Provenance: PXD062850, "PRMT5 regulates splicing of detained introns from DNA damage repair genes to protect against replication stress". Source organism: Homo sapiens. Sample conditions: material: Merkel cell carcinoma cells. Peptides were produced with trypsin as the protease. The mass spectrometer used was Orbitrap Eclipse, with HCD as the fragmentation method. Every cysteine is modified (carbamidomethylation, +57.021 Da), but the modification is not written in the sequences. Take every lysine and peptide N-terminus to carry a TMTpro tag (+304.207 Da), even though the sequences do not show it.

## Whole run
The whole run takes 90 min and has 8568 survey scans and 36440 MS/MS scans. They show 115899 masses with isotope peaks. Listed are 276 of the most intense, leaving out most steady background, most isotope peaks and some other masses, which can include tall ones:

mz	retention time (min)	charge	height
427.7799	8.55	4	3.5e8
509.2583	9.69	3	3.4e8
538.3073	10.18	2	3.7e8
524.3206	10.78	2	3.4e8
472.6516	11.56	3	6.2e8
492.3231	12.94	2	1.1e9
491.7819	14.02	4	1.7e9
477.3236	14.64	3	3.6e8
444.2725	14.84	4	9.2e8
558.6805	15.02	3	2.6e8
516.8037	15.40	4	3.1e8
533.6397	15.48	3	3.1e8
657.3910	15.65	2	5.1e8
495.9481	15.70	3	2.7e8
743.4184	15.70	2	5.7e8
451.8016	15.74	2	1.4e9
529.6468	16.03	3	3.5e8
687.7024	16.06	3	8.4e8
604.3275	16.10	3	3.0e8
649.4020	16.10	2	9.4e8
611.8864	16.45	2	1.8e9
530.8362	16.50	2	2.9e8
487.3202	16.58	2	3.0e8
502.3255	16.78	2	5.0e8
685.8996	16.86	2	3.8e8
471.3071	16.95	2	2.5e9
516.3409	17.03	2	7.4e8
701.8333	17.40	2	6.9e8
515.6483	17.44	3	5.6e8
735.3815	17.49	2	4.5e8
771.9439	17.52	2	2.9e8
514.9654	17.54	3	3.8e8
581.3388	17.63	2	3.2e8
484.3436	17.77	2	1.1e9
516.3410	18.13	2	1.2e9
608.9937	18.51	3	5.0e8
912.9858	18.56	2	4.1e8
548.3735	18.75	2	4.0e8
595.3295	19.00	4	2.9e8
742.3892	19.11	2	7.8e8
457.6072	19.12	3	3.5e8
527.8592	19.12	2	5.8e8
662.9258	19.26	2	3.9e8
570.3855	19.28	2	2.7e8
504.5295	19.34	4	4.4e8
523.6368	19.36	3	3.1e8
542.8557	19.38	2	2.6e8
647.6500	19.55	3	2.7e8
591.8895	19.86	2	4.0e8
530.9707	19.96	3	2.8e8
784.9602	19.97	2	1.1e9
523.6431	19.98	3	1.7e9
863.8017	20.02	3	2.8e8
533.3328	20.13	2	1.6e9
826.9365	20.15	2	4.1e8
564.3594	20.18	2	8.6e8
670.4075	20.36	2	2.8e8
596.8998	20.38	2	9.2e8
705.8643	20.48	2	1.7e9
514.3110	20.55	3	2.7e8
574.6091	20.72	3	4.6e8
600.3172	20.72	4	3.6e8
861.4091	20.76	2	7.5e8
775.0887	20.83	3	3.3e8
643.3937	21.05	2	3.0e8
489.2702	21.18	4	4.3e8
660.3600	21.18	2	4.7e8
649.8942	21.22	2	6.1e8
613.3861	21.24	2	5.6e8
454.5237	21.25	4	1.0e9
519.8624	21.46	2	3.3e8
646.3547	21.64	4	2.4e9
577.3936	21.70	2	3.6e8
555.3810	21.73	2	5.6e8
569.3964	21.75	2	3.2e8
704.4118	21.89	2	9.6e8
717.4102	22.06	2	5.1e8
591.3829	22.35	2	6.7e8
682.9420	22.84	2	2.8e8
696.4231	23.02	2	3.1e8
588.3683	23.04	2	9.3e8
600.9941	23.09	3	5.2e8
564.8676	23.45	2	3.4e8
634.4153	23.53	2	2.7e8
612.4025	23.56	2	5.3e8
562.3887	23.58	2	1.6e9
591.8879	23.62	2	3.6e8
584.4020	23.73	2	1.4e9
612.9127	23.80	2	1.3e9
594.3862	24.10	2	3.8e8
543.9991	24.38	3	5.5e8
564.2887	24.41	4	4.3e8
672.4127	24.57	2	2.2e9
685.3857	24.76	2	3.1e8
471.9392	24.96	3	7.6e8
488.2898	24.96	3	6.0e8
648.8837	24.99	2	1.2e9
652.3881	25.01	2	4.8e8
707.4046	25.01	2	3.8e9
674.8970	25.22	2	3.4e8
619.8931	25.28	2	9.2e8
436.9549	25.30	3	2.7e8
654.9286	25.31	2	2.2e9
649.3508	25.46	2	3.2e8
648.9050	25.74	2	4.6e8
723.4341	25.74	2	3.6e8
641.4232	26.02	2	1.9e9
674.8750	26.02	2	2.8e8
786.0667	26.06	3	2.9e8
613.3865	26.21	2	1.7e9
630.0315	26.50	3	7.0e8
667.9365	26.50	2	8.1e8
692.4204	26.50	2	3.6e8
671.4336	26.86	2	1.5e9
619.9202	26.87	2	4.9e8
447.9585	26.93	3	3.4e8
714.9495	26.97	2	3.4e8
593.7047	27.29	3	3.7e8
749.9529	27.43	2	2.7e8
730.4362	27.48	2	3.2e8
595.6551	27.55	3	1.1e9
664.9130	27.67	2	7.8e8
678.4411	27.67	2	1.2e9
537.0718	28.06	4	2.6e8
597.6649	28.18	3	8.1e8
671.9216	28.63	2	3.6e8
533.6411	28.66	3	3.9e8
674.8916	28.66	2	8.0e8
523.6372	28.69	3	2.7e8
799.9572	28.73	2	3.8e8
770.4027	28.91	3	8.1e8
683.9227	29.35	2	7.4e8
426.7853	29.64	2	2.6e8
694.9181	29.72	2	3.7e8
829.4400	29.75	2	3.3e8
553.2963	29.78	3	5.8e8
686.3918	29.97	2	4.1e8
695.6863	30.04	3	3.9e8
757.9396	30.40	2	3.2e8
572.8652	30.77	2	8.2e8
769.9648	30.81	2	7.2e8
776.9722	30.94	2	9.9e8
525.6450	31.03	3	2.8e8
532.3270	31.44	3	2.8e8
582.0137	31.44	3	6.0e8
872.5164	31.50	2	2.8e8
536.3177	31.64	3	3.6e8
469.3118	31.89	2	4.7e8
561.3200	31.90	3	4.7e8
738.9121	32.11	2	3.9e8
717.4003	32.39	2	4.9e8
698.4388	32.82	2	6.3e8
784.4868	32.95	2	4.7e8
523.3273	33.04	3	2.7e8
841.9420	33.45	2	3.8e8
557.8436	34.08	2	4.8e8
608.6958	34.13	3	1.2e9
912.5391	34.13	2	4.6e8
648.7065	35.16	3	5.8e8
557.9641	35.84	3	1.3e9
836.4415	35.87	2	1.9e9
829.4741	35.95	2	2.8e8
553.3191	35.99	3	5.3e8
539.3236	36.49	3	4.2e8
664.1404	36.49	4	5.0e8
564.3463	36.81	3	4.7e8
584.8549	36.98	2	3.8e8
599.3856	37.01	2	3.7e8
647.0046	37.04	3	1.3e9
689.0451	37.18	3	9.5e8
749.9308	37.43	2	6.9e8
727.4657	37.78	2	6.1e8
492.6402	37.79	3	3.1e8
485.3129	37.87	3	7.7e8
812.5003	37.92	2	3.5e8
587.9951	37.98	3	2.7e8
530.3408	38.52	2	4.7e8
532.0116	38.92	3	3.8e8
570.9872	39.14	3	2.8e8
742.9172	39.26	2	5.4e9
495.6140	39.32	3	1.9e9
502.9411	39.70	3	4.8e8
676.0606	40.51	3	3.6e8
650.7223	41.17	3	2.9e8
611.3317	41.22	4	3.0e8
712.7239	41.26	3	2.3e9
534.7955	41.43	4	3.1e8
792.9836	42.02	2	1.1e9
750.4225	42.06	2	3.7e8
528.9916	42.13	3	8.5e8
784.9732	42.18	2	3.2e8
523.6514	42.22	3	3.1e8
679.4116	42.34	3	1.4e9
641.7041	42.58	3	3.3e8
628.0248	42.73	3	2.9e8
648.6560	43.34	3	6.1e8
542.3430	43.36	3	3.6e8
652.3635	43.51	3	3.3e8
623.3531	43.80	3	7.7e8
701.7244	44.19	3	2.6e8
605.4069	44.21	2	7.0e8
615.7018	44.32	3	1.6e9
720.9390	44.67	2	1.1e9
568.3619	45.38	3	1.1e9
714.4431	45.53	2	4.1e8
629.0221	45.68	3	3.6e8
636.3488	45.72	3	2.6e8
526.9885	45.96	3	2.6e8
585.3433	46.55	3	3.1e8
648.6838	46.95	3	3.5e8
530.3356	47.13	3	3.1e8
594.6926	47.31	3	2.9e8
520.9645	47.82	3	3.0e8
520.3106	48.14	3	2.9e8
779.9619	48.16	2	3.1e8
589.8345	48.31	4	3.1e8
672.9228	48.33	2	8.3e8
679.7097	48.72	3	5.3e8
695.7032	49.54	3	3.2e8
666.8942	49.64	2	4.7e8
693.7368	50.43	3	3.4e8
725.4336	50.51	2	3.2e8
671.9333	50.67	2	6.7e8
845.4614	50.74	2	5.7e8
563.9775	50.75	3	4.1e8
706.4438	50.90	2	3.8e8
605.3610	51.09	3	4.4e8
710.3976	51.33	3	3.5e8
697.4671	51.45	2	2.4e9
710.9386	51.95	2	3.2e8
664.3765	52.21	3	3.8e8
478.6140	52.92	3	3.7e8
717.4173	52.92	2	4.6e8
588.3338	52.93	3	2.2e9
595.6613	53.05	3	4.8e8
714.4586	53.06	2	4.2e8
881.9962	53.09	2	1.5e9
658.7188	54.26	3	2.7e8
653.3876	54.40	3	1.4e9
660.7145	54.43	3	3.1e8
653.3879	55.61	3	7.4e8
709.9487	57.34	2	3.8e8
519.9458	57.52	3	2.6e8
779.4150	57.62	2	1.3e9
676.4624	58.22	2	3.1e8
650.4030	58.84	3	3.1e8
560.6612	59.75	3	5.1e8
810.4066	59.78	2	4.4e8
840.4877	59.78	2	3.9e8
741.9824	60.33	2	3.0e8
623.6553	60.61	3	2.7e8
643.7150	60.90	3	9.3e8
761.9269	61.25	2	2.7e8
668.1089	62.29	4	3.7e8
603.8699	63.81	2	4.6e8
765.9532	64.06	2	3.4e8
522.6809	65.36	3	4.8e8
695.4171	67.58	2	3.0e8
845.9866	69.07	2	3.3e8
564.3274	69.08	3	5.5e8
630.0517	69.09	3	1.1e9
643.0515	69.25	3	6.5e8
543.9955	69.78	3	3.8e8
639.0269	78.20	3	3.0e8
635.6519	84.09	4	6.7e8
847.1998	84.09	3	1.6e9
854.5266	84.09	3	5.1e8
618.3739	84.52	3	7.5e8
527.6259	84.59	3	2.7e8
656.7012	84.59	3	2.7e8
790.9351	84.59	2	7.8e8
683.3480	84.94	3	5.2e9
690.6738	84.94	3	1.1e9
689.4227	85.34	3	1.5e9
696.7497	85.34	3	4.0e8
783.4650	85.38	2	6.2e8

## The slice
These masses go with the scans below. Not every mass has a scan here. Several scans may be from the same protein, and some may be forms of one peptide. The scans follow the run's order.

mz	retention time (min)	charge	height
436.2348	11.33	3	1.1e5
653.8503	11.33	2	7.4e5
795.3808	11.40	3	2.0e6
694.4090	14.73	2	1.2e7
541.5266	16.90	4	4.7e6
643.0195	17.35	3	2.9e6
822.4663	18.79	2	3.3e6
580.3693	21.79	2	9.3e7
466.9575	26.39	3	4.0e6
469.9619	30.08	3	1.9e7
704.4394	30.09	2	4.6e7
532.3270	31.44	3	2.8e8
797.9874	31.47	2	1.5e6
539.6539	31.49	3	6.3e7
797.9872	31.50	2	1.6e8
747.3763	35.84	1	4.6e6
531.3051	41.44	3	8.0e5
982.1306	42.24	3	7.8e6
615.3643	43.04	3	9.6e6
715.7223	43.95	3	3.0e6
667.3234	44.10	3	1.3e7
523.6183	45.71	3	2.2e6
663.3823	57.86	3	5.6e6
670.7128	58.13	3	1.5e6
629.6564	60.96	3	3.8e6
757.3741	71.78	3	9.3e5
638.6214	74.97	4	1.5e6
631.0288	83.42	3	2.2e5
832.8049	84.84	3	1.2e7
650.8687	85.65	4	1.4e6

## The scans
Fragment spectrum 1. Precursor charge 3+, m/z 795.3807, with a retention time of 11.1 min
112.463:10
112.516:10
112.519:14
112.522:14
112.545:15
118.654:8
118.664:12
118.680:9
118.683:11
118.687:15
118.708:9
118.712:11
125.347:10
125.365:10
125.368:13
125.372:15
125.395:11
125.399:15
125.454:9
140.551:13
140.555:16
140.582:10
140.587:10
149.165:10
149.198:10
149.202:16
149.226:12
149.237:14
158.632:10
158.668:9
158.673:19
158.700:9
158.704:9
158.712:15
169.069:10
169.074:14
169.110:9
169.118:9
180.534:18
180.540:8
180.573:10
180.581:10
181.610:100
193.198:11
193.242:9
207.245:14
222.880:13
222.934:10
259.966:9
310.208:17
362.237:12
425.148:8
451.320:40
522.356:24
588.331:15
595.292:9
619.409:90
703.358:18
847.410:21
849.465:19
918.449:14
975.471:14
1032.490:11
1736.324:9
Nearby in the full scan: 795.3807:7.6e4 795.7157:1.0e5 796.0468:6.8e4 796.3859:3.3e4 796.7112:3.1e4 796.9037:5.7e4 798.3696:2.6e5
Assigned peaks:
  310.208 y3++
  362.237 b1
  451.320 y1
  522.356 y2
  588.331 b3
  619.409 y3
  703.358 b4
  847.410 b6
  849.465 y5
  918.449 b7
  975.471 b8
  1032.490 b9
Peptide call: GPEDSGAGGTGCGGADDPAK
Est. probability: 0.99
Lower-ranked matches: none close
Protein: Pituitary homeobox 1 (PITX1, P78337)

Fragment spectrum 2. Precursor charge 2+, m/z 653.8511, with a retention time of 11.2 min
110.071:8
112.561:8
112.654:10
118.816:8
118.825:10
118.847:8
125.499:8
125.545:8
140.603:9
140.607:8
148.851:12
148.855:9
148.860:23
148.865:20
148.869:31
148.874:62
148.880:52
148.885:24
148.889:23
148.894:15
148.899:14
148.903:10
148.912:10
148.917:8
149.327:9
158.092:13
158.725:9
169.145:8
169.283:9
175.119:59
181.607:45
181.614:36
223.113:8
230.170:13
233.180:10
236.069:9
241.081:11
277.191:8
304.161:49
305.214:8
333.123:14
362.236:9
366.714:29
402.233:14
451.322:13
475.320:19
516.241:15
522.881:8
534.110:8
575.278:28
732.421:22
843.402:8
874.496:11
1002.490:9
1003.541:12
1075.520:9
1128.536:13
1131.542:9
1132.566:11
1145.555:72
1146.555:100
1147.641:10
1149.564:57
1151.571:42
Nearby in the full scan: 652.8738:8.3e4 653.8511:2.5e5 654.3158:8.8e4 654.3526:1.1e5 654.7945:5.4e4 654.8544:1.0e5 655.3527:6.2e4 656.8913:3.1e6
Assigned peaks:
  158.092 y1-NH3
  175.119 y1
  304.161 y2
  305.214 tag ion
  362.236 b1
  475.320 b2
  575.278 y5
  732.421 b4
  874.496 b6
  1003.541 b7
Peptide call: GLQEAAEER
Est. probability: 0.99
Lower-ranked matches: none close
Protein: Neurosecretory protein VGF (VGF, O15240)

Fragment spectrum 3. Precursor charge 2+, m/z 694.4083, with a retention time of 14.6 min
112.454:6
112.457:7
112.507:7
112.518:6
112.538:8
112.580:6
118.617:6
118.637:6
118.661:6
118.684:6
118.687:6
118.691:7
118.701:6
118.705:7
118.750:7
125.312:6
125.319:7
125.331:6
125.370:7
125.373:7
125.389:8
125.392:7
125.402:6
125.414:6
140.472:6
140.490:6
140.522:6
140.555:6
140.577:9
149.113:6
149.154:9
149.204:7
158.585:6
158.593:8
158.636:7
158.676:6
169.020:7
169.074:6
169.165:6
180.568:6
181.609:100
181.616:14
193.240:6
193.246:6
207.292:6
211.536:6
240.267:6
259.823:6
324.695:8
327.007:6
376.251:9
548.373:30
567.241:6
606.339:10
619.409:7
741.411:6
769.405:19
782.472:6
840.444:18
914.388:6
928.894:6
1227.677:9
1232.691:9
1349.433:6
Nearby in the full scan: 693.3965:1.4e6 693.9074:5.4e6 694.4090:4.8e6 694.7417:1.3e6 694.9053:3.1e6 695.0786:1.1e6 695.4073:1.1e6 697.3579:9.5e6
Assigned peaks:
  376.251 b1
  548.373 y2
  606.339 b3
  619.409 y3
  741.411 a4
  769.405 b4
  782.472 y4
  840.444 b5
Peptide call: ATEYAPK
Est. probability: 0.85
Lower-ranked matches: none close
Protein: Small ribosomal subunit protein mS31 (MRPS31, Q92665)

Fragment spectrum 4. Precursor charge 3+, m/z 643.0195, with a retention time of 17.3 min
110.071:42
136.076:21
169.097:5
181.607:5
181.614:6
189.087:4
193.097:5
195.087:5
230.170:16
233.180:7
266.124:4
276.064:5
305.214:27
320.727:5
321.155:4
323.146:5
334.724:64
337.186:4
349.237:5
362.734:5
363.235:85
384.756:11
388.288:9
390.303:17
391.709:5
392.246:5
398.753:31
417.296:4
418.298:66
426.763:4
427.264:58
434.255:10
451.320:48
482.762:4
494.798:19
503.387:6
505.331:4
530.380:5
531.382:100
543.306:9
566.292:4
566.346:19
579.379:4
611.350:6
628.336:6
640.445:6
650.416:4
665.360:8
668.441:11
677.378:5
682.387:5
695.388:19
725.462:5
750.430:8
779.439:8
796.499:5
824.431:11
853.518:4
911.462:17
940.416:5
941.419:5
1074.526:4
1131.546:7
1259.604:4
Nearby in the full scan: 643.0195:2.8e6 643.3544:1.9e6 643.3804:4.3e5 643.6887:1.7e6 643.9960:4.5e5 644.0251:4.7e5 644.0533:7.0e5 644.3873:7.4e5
Assigned peaks:
  110.071 H immonium
  136.076 Y immonium
  195.087 internal HG
  266.124 internal HGA
  305.214 tag ion
  323.146 internal HGAG
  334.724 b3++
  363.235 b4++
  390.303 a1
  398.753 b5++
  418.298 b1
  427.264 b6++
  451.320 y1
  503.387 a2
  531.382 b2
  543.306 b8-H2O++
  566.346 y2
  640.445 a3
  668.441 b3
  677.378 y3-H2O
  695.388 y3
  725.462 b4
  796.499 b5
  824.431 y4
  853.518 b6
  911.462 y5
  1074.526 y6
  1131.546 y7
  1259.604 y9
Peptide call: IIHGAGYSEEDK
Est. probability: 0.99
Lower-ranked matches: none close
Protein: Guanine nucleotide-binding protein subunit alpha-11 (GNA11, P29992)

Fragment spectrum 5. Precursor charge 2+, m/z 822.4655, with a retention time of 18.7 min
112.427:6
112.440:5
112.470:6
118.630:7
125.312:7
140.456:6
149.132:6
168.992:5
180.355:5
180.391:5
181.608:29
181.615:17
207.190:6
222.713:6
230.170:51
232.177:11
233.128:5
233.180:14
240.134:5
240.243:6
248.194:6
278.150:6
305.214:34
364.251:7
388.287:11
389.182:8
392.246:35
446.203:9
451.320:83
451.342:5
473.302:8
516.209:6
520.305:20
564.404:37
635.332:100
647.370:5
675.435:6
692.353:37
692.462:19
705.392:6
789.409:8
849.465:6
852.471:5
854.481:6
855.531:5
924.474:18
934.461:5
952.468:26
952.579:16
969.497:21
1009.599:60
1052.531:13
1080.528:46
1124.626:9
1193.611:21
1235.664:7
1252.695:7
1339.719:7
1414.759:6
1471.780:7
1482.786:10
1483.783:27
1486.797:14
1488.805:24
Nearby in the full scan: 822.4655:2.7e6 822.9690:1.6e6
Assigned peaks:
  305.214 tag ion
  364.251 a1
  389.182 internal PYQ
  392.246 b1
  446.203 internal GPYQ
  451.320 y1
  520.305 b2
  564.404 y2
  635.332 b3
  675.435 y3-NH3
  692.353 b4
  692.462 y3
  789.409 b5
  855.531 y4
  924.474 a6
  934.461 b6-H2O
  952.468 b6
  952.579 y5
  1009.599 y6
  1052.531 a7
  1080.528 b7
  1124.626 y7
  1193.611 b8
  1235.664 y8-NH3
  1252.695 y8
Peptide call: SQDGPYQIK
Est. probability: 0.99
Lower-ranked matches: none close
Protein: Receptor-type tyrosine-protein phosphatase S (PTPRS, Q13332)

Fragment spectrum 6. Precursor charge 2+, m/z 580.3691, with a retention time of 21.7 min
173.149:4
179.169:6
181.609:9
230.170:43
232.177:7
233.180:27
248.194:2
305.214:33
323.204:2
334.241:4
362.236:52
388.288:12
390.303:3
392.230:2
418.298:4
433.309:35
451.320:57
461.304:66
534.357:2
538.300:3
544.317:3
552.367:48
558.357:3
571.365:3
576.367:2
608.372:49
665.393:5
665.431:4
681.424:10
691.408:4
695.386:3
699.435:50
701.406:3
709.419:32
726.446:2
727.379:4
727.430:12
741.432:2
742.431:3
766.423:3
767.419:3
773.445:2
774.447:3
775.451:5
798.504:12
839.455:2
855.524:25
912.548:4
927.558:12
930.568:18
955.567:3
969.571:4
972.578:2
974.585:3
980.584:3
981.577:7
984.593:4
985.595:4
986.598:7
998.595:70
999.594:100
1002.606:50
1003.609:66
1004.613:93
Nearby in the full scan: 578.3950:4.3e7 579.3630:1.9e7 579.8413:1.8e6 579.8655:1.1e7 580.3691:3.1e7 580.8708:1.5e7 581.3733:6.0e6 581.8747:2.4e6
Assigned peaks: none
Peptide call: none found

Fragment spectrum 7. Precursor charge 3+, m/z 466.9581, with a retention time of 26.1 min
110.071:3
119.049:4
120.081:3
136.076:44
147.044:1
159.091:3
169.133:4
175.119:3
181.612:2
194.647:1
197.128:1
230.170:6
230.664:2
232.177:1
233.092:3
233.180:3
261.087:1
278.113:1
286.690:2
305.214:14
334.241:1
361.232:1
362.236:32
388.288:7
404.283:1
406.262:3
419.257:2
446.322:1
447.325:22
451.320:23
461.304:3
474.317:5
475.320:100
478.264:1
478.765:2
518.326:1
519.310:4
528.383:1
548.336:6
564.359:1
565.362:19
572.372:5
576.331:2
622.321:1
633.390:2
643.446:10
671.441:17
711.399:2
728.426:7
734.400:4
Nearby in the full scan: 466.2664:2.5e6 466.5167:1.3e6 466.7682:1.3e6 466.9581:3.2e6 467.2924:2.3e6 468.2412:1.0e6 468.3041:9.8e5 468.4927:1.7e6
Assigned peaks:
  136.076 Y immonium
  169.133 internal PV-CO
  197.128 internal PV
  278.113 internal YN
  305.214 tag ion
  334.241 a1
  362.236 b1
  447.325 a2
  451.320 y1
  475.320 b2
  548.336 y2-NH3
  565.362 y2
  572.372 b3
  643.446 a4
  671.441 b4
  711.399 y3-NH3
  728.426 y3
Peptide call: GLPVYNK
Est. probability: 0.99
Lower-ranked matches: none close
Protein: DET1- and DDB1-associated protein 1 (DDA1, Q9BW61)

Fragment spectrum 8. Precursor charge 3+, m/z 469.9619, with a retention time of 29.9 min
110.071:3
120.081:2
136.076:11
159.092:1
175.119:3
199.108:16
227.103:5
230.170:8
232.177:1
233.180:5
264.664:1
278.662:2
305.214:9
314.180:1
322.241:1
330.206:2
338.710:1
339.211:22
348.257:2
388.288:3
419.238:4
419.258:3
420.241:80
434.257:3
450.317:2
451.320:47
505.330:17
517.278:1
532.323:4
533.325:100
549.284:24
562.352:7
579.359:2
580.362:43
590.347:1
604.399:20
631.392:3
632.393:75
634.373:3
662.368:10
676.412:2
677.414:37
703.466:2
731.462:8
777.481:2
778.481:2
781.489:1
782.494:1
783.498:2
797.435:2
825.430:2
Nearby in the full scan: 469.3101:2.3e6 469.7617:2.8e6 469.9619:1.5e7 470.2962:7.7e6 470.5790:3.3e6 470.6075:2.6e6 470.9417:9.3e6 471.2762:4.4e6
Assigned peaks:
  199.108 internal PE-CO
  227.103 internal PE
  305.214 tag ion
  330.206 y3-H2O++
  339.211 y3++
  420.241 b1
  451.320 y1
  505.330 a2
  533.325 b2
  562.352 y2-H2O
  580.362 y2
  604.399 a3
  632.393 b3
  677.414 y3
  703.466 a4
  731.462 b4
Peptide call: DLVVPEK
Est. probability: 0.95
Lower-ranked matches: none close
Protein: Mitotic spindle assembly checkpoint protein MAD2A (MAD2L1, Q13257)

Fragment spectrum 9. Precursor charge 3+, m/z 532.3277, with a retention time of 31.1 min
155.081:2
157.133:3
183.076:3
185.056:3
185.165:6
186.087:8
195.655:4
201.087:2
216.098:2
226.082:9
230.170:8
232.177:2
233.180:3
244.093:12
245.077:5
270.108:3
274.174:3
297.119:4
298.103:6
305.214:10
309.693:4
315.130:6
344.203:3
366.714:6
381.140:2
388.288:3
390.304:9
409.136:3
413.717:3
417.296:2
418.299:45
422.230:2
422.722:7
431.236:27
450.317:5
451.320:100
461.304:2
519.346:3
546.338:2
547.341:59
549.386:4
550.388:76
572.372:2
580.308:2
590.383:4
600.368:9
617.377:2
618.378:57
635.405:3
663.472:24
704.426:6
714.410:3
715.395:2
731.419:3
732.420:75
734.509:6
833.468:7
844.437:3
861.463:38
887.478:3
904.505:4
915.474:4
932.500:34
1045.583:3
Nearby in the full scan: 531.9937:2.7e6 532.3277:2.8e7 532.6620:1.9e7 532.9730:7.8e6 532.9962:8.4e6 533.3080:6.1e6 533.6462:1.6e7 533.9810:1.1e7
Assigned peaks:
  183.076 internal EA-H2O
  186.087 internal AN
  201.087 internal EA
  216.098 internal NE-CO
  226.082 internal NE-H2O
  244.093 internal NE
  297.119 internal EAN-H2O
  305.214 tag ion
  315.130 internal EAN
  390.304 a1
  418.299 b1
  451.320 y1
  519.346 a2
  547.341 b2
  550.388 y2
  590.383 a3
  600.368 b3-H2O
  618.378 b3
  663.472 y3
  704.426 a4
  714.410 b4-H2O
  715.395 b4-NH3
  732.420 b4
  734.509 y4
  833.468 a5
  844.437 b5-NH3
  861.463 b5
  904.505 a6
  915.474 b6-NH3
  932.500 b6
  1045.583 b7
Peptide call: IEANEALVK
Est. probability: 0.99
Lower-ranked matches: none close
Protein: ATP synthase F(1) complex subunit delta, mitochondrial (ATP5F1D, P30049)

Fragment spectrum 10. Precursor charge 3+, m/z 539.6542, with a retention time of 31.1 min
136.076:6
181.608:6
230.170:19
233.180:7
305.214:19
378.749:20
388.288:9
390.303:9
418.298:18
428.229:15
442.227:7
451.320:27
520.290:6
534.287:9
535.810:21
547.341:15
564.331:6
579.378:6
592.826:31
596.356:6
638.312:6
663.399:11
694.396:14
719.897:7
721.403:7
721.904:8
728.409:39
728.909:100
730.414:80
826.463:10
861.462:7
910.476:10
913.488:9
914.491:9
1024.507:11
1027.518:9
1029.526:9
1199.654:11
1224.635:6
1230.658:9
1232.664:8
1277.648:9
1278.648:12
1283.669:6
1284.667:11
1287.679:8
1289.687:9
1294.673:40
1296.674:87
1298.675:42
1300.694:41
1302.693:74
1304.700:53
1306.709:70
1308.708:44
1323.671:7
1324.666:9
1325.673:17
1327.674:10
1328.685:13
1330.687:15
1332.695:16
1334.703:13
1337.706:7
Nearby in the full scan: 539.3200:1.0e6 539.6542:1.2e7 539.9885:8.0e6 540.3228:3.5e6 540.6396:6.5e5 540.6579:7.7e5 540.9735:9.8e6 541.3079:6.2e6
Assigned peaks: none
Peptide call: unidentified

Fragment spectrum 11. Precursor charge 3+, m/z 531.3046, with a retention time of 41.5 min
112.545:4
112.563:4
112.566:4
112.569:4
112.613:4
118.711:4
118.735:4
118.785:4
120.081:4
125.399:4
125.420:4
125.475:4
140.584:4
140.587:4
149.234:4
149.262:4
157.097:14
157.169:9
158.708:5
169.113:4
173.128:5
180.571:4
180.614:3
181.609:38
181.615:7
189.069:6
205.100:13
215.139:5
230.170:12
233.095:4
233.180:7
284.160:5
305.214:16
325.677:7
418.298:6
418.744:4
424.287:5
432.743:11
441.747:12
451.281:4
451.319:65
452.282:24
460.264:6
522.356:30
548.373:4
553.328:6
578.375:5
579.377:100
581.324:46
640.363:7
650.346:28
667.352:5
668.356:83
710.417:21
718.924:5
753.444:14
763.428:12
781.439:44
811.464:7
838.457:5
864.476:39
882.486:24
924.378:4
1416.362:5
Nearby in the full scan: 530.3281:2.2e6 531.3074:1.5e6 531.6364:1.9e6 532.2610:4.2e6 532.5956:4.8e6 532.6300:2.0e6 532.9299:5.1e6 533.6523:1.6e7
Assigned peaks:
  120.081 F immonium
  189.069 internal MG
  205.100 internal TM-CO
  215.139 internal LT
  233.095 internal TM
  305.214 tag ion
  424.287 a1
  451.319 y1
  452.282 b1
  522.356 y2
  553.328 a2
  579.377 y3
  581.324 b2
  640.363 a3
  650.346 b3-H2O
  668.356 b3
  710.417 y4
  753.444 a4
  763.428 b4-H2O
  781.439 b4
  811.464 y5
  864.476 b5-H2O
  882.486 b5
Peptide call: FESLTMGAK
Est. probability: 0.99
Lower-ranked matches: none close
Protein: Zinc finger CCHC domain-containing protein 14 (ZCCHC14, Q8WYQ9)

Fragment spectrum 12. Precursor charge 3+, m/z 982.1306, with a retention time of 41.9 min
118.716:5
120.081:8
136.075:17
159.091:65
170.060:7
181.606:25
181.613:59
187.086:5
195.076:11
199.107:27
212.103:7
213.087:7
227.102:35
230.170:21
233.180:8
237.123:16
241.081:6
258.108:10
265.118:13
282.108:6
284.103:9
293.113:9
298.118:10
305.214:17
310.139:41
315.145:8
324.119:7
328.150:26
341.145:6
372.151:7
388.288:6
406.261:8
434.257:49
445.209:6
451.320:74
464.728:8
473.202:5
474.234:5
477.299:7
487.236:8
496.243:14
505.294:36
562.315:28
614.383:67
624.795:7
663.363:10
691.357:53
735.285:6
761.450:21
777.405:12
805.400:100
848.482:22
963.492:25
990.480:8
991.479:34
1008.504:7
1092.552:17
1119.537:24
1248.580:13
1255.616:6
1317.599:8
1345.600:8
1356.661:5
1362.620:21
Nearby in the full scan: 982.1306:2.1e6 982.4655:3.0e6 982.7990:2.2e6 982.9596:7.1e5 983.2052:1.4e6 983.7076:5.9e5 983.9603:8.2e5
Assigned peaks:
  120.081 F immonium
  136.075 Y immonium
  159.091 W immonium
  199.107 internal PE-CO
  212.103 internal NP
  227.102 internal PE
  237.123 internal TY-CO
  258.108 internal QE
  265.118 internal TY
  293.113 internal YE
  305.214 tag ion
  310.139 internal PET-H2O
  315.145 internal WQ
  328.150 internal PET
  341.145 internal ENP
  372.151 internal QEN
  406.261 a1
  434.257 b1
  451.320 y1
  477.299 a2
  505.294 b2
  562.315 b3
  614.383 y2
  663.363 a4
  691.357 b4
  735.285 internal PETYED
  761.450 y3
  777.405 a5
  805.400 b5
  848.482 y4
  991.479 b6
  1092.552 y6
  1119.537 b7
  1248.580 b8
  1255.616 y7
  1345.600 b9-NH3
  1356.661 y8
  1362.620 b9
Peptide call: EAGENWQENPETYEDSFYK
Est. probability: 0.99
Lower-ranked matches: none close
Protein: Voltage-dependent calcium channel subunit alpha-2/delta-1 (CACNA2D1, P54289)

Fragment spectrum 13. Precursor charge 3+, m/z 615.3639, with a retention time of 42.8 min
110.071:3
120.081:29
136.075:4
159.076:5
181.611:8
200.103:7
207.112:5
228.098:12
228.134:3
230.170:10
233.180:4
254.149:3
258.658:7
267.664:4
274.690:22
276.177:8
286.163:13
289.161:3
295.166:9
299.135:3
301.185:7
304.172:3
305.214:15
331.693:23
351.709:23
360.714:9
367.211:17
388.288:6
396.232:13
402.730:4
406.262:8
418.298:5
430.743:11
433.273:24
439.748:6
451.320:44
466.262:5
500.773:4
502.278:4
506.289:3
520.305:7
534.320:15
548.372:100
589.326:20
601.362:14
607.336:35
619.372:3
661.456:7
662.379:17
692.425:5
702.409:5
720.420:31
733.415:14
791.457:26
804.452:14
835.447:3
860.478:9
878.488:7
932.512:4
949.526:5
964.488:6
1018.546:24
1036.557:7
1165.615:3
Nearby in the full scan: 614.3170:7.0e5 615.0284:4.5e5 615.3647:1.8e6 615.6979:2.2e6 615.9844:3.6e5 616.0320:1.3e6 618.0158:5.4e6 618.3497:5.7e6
Assigned peaks:
  120.081 F immonium
  159.076 internal AS
  274.690 y2++
  305.214 tag ion
  433.273 b1
  451.320 y1
  520.305 b2
  548.372 y2
  589.326 b3-H2O
  607.336 b3
  619.372 y9++
  661.456 y3
  692.425 a4
  702.409 b4-H2O
  720.420 b4
  791.457 b5
  860.478 b6-H2O
  878.488 b6
  949.526 b7
  1018.546 b8-H2O
  1036.557 b8
  1165.615 b9-H2O
Peptide call: QSSLASASFLPK
Est. probability: 0.99
Lower-ranked matches: none close
Protein: WD repeat domain phosphoinositide-interacting protein 3 (WDR45B, Q5MNZ6)

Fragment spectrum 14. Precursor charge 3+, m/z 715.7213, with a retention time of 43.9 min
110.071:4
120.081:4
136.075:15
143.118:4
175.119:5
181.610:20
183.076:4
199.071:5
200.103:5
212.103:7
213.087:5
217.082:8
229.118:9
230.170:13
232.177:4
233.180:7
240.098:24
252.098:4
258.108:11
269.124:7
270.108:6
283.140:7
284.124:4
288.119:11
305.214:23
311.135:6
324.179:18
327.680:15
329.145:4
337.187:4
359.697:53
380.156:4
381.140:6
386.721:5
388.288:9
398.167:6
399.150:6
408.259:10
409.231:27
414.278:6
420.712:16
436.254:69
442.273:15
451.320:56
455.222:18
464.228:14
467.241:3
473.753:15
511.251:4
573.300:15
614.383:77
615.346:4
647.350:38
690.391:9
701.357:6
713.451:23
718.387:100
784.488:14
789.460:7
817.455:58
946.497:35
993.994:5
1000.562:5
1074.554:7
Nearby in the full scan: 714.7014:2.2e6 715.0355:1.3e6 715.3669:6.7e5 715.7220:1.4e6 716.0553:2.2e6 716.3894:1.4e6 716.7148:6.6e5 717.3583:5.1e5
Assigned peaks:
  136.075 Y immonium
  199.071 internal SE-H2O
  200.103 internal QA
  212.103 internal PN
  217.082 internal SE
  229.118 internal VE
  240.098 internal EQ-H2O
  258.108 internal EQ
  270.108 internal ASE-H2O
  283.140 internal PNA
  288.119 internal ASE
  305.214 tag ion
  311.135 internal EQA-H2O
  329.145 internal EQA
  408.259 a1
  436.254 b1
  451.320 y1
  511.251 internal PNAVE
  614.383 y2
  647.350 b3
  690.391 a4
  701.357 b4-NH3
  713.451 y3
  718.387 b4
  784.488 y4
  789.460 a5
  817.455 b5
  946.497 b6
  1000.562 y6
  1074.554 b7
Peptide call: MPNAVEQASEAVYK
Est. probability: 0.99
Lower-ranked matches: none close
Protein: FAD synthase (FLAD1, Q8NFF5)

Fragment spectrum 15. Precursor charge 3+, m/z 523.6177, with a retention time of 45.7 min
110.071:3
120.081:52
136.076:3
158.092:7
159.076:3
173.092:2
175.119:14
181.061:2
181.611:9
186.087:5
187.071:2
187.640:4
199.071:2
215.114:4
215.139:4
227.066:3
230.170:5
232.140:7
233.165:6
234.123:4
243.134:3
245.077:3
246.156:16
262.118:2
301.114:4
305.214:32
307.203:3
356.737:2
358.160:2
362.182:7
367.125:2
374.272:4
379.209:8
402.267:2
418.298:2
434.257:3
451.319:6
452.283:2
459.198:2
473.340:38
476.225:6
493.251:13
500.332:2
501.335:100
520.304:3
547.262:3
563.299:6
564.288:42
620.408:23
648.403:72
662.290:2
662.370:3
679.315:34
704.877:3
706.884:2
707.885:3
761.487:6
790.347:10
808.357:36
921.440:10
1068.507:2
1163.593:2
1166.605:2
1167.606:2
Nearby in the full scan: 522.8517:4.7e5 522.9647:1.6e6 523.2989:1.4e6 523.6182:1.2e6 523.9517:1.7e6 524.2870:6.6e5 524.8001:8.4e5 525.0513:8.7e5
Assigned peaks:
  120.081 F immonium
  158.092 y1-NH3
  159.076 internal DA-CO
  175.119 y1
  186.087 internal AN
  187.071 internal DA
  215.114 y2-NH3
  215.139 internal IE-CO
  227.066 internal ED-H2O
  232.140 y2
  234.123 internal NF-CO
  243.134 internal IE
  245.077 internal ED
  262.118 internal NF
  301.114 internal DAN
  305.214 tag ion
  358.160 internal IED
  362.182 y3-NH3
  374.272 a1
  379.209 y3
  402.267 b1
  473.340 a2
  476.225 y4-NH3
  493.251 y4
  501.335 b2
  547.262 y5-NH3
  564.288 y5
  620.408 a3
  648.403 b3
  662.290 y6-NH3
  679.315 y6
  761.487 b4
  790.347 y7-H2O
  808.357 y7
  921.440 y8
  1068.507 y9
Peptide call: PVFIEDANFGR
Est. probability: 0.99
Lower-ranked matches: none close
Protein: Voltage-dependent calcium channel subunit alpha-2/delta-1 (CACNA2D1, P54289)

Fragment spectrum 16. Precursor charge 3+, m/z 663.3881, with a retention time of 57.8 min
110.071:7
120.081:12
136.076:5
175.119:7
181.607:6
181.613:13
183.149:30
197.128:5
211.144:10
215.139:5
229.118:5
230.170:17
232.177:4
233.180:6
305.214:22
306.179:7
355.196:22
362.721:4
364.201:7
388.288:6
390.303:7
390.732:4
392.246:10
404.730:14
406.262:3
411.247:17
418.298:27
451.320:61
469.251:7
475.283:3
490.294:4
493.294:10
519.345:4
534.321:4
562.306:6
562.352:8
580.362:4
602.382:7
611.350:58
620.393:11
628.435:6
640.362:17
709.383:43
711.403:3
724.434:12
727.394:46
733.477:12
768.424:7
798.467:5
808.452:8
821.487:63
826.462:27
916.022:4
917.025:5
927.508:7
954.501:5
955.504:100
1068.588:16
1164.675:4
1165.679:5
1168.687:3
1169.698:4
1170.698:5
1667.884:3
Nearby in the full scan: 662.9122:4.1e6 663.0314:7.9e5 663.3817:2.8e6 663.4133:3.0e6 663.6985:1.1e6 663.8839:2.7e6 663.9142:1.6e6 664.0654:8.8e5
Assigned peaks:
  120.081 F immonium
  183.149 internal PI-CO
  197.128 internal VP
  211.144 internal PI
  229.118 internal VE
  305.214 tag ion
  306.179 y2++
  362.721 y3++
  392.246 b1
  411.247 y4++
  451.320 y1
  475.283 b2-H2O
  493.294 b2
  611.350 y2
  640.362 b3
  709.383 b4-H2O
  724.434 y3
  727.394 b4
  798.467 a5
  808.452 b5-H2O
  821.487 y4
  826.462 b5
  927.508 a6
  955.504 b6
  1068.588 b7
Peptide call: STFSVEIVPICK
Est. probability: 0.90
Lower-ranked matches: none close
Protein: 60S ribosomal export protein NMD3 (NMD3, Q96D46)

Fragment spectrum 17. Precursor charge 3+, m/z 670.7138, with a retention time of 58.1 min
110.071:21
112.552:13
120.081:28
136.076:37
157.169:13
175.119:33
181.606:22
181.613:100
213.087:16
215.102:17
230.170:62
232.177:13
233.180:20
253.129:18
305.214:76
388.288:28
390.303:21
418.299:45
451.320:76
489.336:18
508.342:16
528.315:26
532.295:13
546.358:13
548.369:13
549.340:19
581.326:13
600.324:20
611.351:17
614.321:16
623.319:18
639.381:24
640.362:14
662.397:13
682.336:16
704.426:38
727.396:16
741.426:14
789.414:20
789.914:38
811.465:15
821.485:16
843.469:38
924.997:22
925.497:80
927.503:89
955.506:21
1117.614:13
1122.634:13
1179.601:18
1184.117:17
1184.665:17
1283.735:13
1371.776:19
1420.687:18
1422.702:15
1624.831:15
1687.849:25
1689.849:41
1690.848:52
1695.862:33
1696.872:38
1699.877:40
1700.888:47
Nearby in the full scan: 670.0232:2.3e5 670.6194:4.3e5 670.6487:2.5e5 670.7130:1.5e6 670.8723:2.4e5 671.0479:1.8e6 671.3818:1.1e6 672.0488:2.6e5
Assigned peaks: none
Peptide call: not identified

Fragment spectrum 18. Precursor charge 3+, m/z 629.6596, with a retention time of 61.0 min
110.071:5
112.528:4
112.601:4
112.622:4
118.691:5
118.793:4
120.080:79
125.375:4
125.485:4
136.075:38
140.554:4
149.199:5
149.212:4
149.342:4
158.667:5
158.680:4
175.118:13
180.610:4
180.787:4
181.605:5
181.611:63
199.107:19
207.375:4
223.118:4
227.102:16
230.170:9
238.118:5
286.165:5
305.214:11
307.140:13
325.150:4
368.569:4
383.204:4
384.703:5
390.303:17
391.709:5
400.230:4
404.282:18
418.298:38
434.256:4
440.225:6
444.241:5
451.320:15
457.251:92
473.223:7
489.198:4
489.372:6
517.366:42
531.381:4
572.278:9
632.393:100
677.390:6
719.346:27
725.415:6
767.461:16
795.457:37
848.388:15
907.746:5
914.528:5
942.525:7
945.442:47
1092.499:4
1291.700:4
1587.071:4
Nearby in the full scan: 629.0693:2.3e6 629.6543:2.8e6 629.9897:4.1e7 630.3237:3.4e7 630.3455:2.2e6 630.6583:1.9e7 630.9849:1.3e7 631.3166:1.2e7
Assigned peaks:
  120.080 F immonium
  136.075 Y immonium
  175.118 y1
  199.107 internal PE-CO
  227.102 internal PE
  305.214 tag ion
  383.204 y3-NH3
  390.303 a1
  400.230 y3
  418.298 b1
  440.225 y4-NH3
  457.251 y4
  473.223 y8++
  489.198 internal PEFD
  489.372 a2
  517.366 b2
  572.278 y5
  632.393 b3
  719.346 y6
  767.461 a4
  795.457 b4
  848.388 y7
  914.528 a5
  942.525 b5
  945.442 y8
Peptide call: LVDYFPEFDGPQR
Est. probability: 0.99
Lower-ranked matches: none close
Protein: Guanine nucleotide-binding protein subunit alpha-11 (GNA11, P29992)

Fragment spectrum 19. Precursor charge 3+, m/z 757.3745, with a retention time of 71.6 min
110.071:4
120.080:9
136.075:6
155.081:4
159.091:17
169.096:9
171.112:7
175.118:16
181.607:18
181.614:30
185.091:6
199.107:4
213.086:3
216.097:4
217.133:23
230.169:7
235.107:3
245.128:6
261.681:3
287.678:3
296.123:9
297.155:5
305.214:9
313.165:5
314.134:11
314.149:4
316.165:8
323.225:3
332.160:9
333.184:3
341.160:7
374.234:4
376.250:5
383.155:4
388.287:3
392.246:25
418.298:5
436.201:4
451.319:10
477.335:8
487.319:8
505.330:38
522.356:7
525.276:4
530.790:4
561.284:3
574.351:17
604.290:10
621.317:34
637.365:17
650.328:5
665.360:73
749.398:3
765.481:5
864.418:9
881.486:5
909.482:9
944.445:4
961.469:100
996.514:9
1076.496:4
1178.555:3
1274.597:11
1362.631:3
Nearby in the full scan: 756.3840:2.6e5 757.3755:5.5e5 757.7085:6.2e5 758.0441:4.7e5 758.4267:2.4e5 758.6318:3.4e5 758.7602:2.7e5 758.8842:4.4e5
Assigned peaks:
  120.080 F immonium
  155.081 internal PG
  159.091 W immonium
  169.096 internal PA
  171.112 internal PT-CO
  175.118 y1
  185.091 internal SP
  199.107 internal PT
  213.086 internal DP
  217.133 internal PF-CO
  235.107 internal FS
  245.128 internal PF
  296.123 internal PTD-H2O
  305.214 tag ion
  314.134 internal PTD
  314.149 internal PFS-H2O
  316.165 internal PAF
  332.160 internal PFS
  341.160 internal PGW
  392.246 b1
  436.201 y3-NH3
  477.335 a2
  487.319 b2-H2O
  505.330 b2
  604.290 y5-NH3
  621.317 y5
  637.365 a3
  665.360 b3
  864.418 y7
  881.486 a5
  909.482 b5
  944.445 y8-NH3
  961.469 y8
  996.514 b6
  1076.496 y9
  1274.597 y11
Peptide call: SLCPFSPTDPGWPAFMR
Est. probability: 0.99
Lower-ranked matches: none close
Protein: FAD synthase (FLAD1, Q8NFF5)

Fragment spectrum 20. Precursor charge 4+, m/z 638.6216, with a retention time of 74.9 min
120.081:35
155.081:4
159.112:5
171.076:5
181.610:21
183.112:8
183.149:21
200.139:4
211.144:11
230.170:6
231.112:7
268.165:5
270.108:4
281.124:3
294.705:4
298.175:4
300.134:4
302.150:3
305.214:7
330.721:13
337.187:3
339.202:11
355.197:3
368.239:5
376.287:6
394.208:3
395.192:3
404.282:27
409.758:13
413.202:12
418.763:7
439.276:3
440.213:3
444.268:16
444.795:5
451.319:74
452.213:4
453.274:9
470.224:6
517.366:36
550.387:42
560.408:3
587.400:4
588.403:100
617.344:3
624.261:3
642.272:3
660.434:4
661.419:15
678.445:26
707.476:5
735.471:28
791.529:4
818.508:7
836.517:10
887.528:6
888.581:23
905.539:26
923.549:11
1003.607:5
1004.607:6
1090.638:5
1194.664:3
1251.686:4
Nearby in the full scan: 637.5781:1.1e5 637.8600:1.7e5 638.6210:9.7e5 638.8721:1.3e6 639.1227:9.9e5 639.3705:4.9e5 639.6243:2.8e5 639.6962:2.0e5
Assigned peaks:
  120.081 F immonium
  155.081 internal GP
  183.149 internal PL-CO
  211.144 internal PL
  268.165 internal GPL
  270.108 internal DGP
  298.175 internal PLS
  305.214 tag ion
  339.202 internal PIQ
  355.197 internal GPLS
  376.287 a1
  404.282 b1
  413.202 internal PLSD
  444.795 y5++
  451.319 y1
  517.366 b2
  550.387 y2
  560.408 a3
  588.403 b3
  660.434 y3-H2O
  661.419 y3-NH3
  678.445 y3
  707.476 a4
  735.471 b4
  791.529 y4
  818.508 b5-H2O
  836.517 b5
  888.581 y5
  905.539 b6-H2O
  923.549 b6
  1003.607 y6
  1004.607 b7-H2O
  1090.638 y7
  1194.664 b9
  1251.686 b10
Peptide call: VLAFTSVGDGPLSDPIQVK
Est. probability: 0.99
Lower-ranked matches: none close
Protein: Receptor-type tyrosine-protein phosphatase S (PTPRS, Q13332)

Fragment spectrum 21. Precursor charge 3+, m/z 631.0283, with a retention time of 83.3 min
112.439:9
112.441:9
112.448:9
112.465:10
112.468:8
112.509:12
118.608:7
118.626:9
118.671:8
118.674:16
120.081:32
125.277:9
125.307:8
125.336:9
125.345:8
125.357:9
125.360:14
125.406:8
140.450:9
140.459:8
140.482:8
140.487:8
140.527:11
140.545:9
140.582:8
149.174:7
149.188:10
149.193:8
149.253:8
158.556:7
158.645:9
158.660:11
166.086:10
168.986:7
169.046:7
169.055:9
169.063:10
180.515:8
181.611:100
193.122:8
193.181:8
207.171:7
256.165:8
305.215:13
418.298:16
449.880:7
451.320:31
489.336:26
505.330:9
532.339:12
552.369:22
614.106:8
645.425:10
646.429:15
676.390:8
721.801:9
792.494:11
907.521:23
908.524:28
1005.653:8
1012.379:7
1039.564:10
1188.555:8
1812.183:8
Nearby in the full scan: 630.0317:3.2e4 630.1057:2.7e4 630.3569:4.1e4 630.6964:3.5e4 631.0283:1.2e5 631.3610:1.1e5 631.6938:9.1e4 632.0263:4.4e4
Assigned peaks:
  120.081 F immonium
  305.215 tag ion
  418.298 b1
  451.320 y1
  532.339 b2
  552.369 y2
  645.425 b3
  792.494 b4
  907.521 b5
Peptide call: LNIFDMMAVTK
Est. probability: 0.95
Lower-ranked matches: none close
Protein: Small ribosomal subunit protein mS31 (MRPS31, Q92665)

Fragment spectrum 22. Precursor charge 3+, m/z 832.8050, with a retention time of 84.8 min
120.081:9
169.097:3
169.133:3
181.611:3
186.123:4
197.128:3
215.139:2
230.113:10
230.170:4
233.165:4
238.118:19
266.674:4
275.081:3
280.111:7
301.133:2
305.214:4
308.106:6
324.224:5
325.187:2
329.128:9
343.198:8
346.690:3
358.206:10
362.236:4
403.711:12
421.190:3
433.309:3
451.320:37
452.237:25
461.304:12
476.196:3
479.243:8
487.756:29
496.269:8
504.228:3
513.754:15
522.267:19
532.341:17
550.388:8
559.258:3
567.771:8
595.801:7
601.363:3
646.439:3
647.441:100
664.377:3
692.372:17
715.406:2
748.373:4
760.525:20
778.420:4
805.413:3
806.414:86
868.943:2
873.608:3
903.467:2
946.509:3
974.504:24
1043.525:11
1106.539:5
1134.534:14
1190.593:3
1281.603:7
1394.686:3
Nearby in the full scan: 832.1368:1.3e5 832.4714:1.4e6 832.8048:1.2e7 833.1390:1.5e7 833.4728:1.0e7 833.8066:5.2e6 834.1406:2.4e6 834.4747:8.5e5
Assigned peaks:
  120.081 F immonium
  169.097 internal PA
  169.133 internal PV-CO
  197.128 internal PV
  215.139 internal IT
  230.113 internal TQ
  275.081 internal CN
  280.111 internal CF-CO
  305.214 tag ion
  308.106 internal CF
  324.224 y3++
  325.187 internal ITQ-H2O
  329.128 internal PAC
  343.198 internal ITQ
  362.236 b1
  421.190 internal CFI
  433.309 a2
  451.320 y1
  461.304 b2
  476.196 internal PACF
  532.341 b3
  550.388 y2
  647.441 y3
  664.377 a4
  692.372 b4
  760.525 y4
  778.420 a5
  806.414 b5
  873.608 y5
  903.467 b6
  946.509 a7
  974.504 b7
  1106.539 a8
  1134.534 b8
  1281.603 b9
  1394.686 b10
Peptide call: GVACNPACFITQLLPVK
Est. probability: 0.99
Lower-ranked matches: none close
Protein: Alpha-galactosidase A (GLA, P06280)

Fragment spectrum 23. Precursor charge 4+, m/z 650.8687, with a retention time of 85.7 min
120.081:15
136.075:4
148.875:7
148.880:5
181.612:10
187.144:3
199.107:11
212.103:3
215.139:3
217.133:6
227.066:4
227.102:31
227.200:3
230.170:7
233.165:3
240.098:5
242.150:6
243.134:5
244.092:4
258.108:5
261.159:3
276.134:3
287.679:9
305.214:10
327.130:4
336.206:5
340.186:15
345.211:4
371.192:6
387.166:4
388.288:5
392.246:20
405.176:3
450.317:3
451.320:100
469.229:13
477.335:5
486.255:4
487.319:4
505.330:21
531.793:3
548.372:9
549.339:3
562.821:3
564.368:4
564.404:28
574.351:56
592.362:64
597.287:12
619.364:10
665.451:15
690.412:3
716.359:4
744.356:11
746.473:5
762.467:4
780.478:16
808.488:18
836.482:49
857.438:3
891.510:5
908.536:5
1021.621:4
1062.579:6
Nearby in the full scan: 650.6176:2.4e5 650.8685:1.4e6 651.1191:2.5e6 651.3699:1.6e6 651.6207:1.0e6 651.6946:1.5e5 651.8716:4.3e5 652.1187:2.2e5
Assigned peaks:
  120.081 F immonium
  187.144 internal TI-CO
  199.107 internal PE-CO
  215.139 internal TI
  227.102 internal PE
  233.165 internal FL-CO
  240.098 internal EQ-H2O
  242.150 internal LQ
  243.134 internal EL
  244.092 internal QD
  258.108 internal EQ
  261.159 internal FL
  276.134 internal QF
  305.214 tag ion
  340.186 internal PEL
  371.192 internal LEQ
  387.166 internal EQF-H2O
  392.246 b1
  405.176 internal EQF
  451.320 y1
  469.229 internal PELE
  477.335 a2
  487.319 b2-H2O
  505.330 b2
  564.368 a3
  564.404 y2
  574.351 b3-H2O
  592.362 b3
  597.287 internal PELEQ
  665.451 y3
  744.356 internal PELEQF
  762.467 y4-H2O
  780.478 y4
  808.488 a5
  836.482 b5
  891.510 y5-NH3
  908.536 y5
  1021.621 y6
  1062.579 b7
Peptide call: SISPFPELEQFLQDTIK
Est. probability: 0.99
Lower-ranked matches: none close
Protein: FAD synthase (FLAD1, Q8NFF5)

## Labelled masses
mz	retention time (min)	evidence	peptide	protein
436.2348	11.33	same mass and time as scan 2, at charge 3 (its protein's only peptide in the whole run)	GLQEAAEER	VGF (rests on one peptide)
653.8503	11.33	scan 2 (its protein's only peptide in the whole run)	GLQEAAEER	VGF (rests on one peptide)
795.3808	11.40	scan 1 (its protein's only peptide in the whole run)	GPEDSGAGGTGCGGADDPAK	PITX1 (rests on one peptide)
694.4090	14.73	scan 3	ATEYAPK	MRPS31
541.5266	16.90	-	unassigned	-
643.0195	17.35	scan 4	IIHGAGYSEEDK	GNA11
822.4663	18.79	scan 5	SQDGPYQIK	PTPRS
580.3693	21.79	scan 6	unassigned	-
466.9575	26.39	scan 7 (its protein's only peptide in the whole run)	GLPVYNK	DDA1 (rests on one peptide)
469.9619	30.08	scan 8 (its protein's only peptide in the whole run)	DLVVPEK	MAD2L1 (rests on one peptide)
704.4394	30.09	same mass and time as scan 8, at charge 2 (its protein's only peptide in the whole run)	DLVVPEK	MAD2L1 (rests on one peptide)
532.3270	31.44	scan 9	IEANEALVK	ATP5F1D
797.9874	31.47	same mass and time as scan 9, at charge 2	IEANEALVK	ATP5F1D
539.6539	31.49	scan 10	unassigned	-
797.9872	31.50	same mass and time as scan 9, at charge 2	IEANEALVK	ATP5F1D
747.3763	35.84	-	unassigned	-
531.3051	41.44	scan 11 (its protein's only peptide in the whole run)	FESLTMGAK	ZCCHC14 (rests on one peptide)
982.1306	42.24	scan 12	EAGENWQENPETYEDSFYK	CACNA2D1
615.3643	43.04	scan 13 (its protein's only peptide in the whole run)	QSSLASASFLPK	WDR45B (rests on one peptide)
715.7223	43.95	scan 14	MPNAVEQASEAVYK	FLAD1
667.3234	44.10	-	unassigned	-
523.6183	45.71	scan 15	PVFIEDANFGR	CACNA2D1
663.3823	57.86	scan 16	STFSVEIVPICK	NMD3
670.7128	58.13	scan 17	unassigned	-
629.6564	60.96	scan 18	LVDYFPEFDGPQR	GNA11
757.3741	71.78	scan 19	SLCPFSPTDPGWPAFMR	FLAD1
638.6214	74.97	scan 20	VLAFTSVGDGPLSDPIQVK	PTPRS
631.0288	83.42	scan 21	LNIFDMMAVTK	MRPS31
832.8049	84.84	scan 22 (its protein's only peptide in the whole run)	GVACNPACFITQLLPVK	GLA (rests on one peptide)
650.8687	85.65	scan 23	SISPFPELEQFLQDTIK	FLAD1

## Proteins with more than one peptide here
- Scans 3 and 21: 2 peptides of Small ribosomal subunit protein mS31 (MRPS31, Q92665). These scans cover residues 139-145 and 256-266 of its 395 residues.
- Scans 4 and 18: 2 peptides of Guanine nucleotide-binding protein subunit alpha-11 (GNA11, P29992). These scans cover residues 61-72 and 288-300 of its 359 residues.
- Scans 5 and 20: 2 peptides of Receptor-type tyrosine-protein phosphatase S (PTPRS, Q13332). These scans cover residues 371-379 and 501-519 of its 1948 residues.
- Scans 12 and 15: 2 peptides of Voltage-dependent calcium channel subunit alpha-2/delta-1 (CACNA2D1, P54289). These scans cover residues 147-157 and 747-765 of its 1103 residues.
- Scans 14, 19 and 23: 3 peptides of FAD synthase (FLAD1, Q8NFF5). These scans cover residues 355-368, 438-454 and 497-513 of its 587 residues.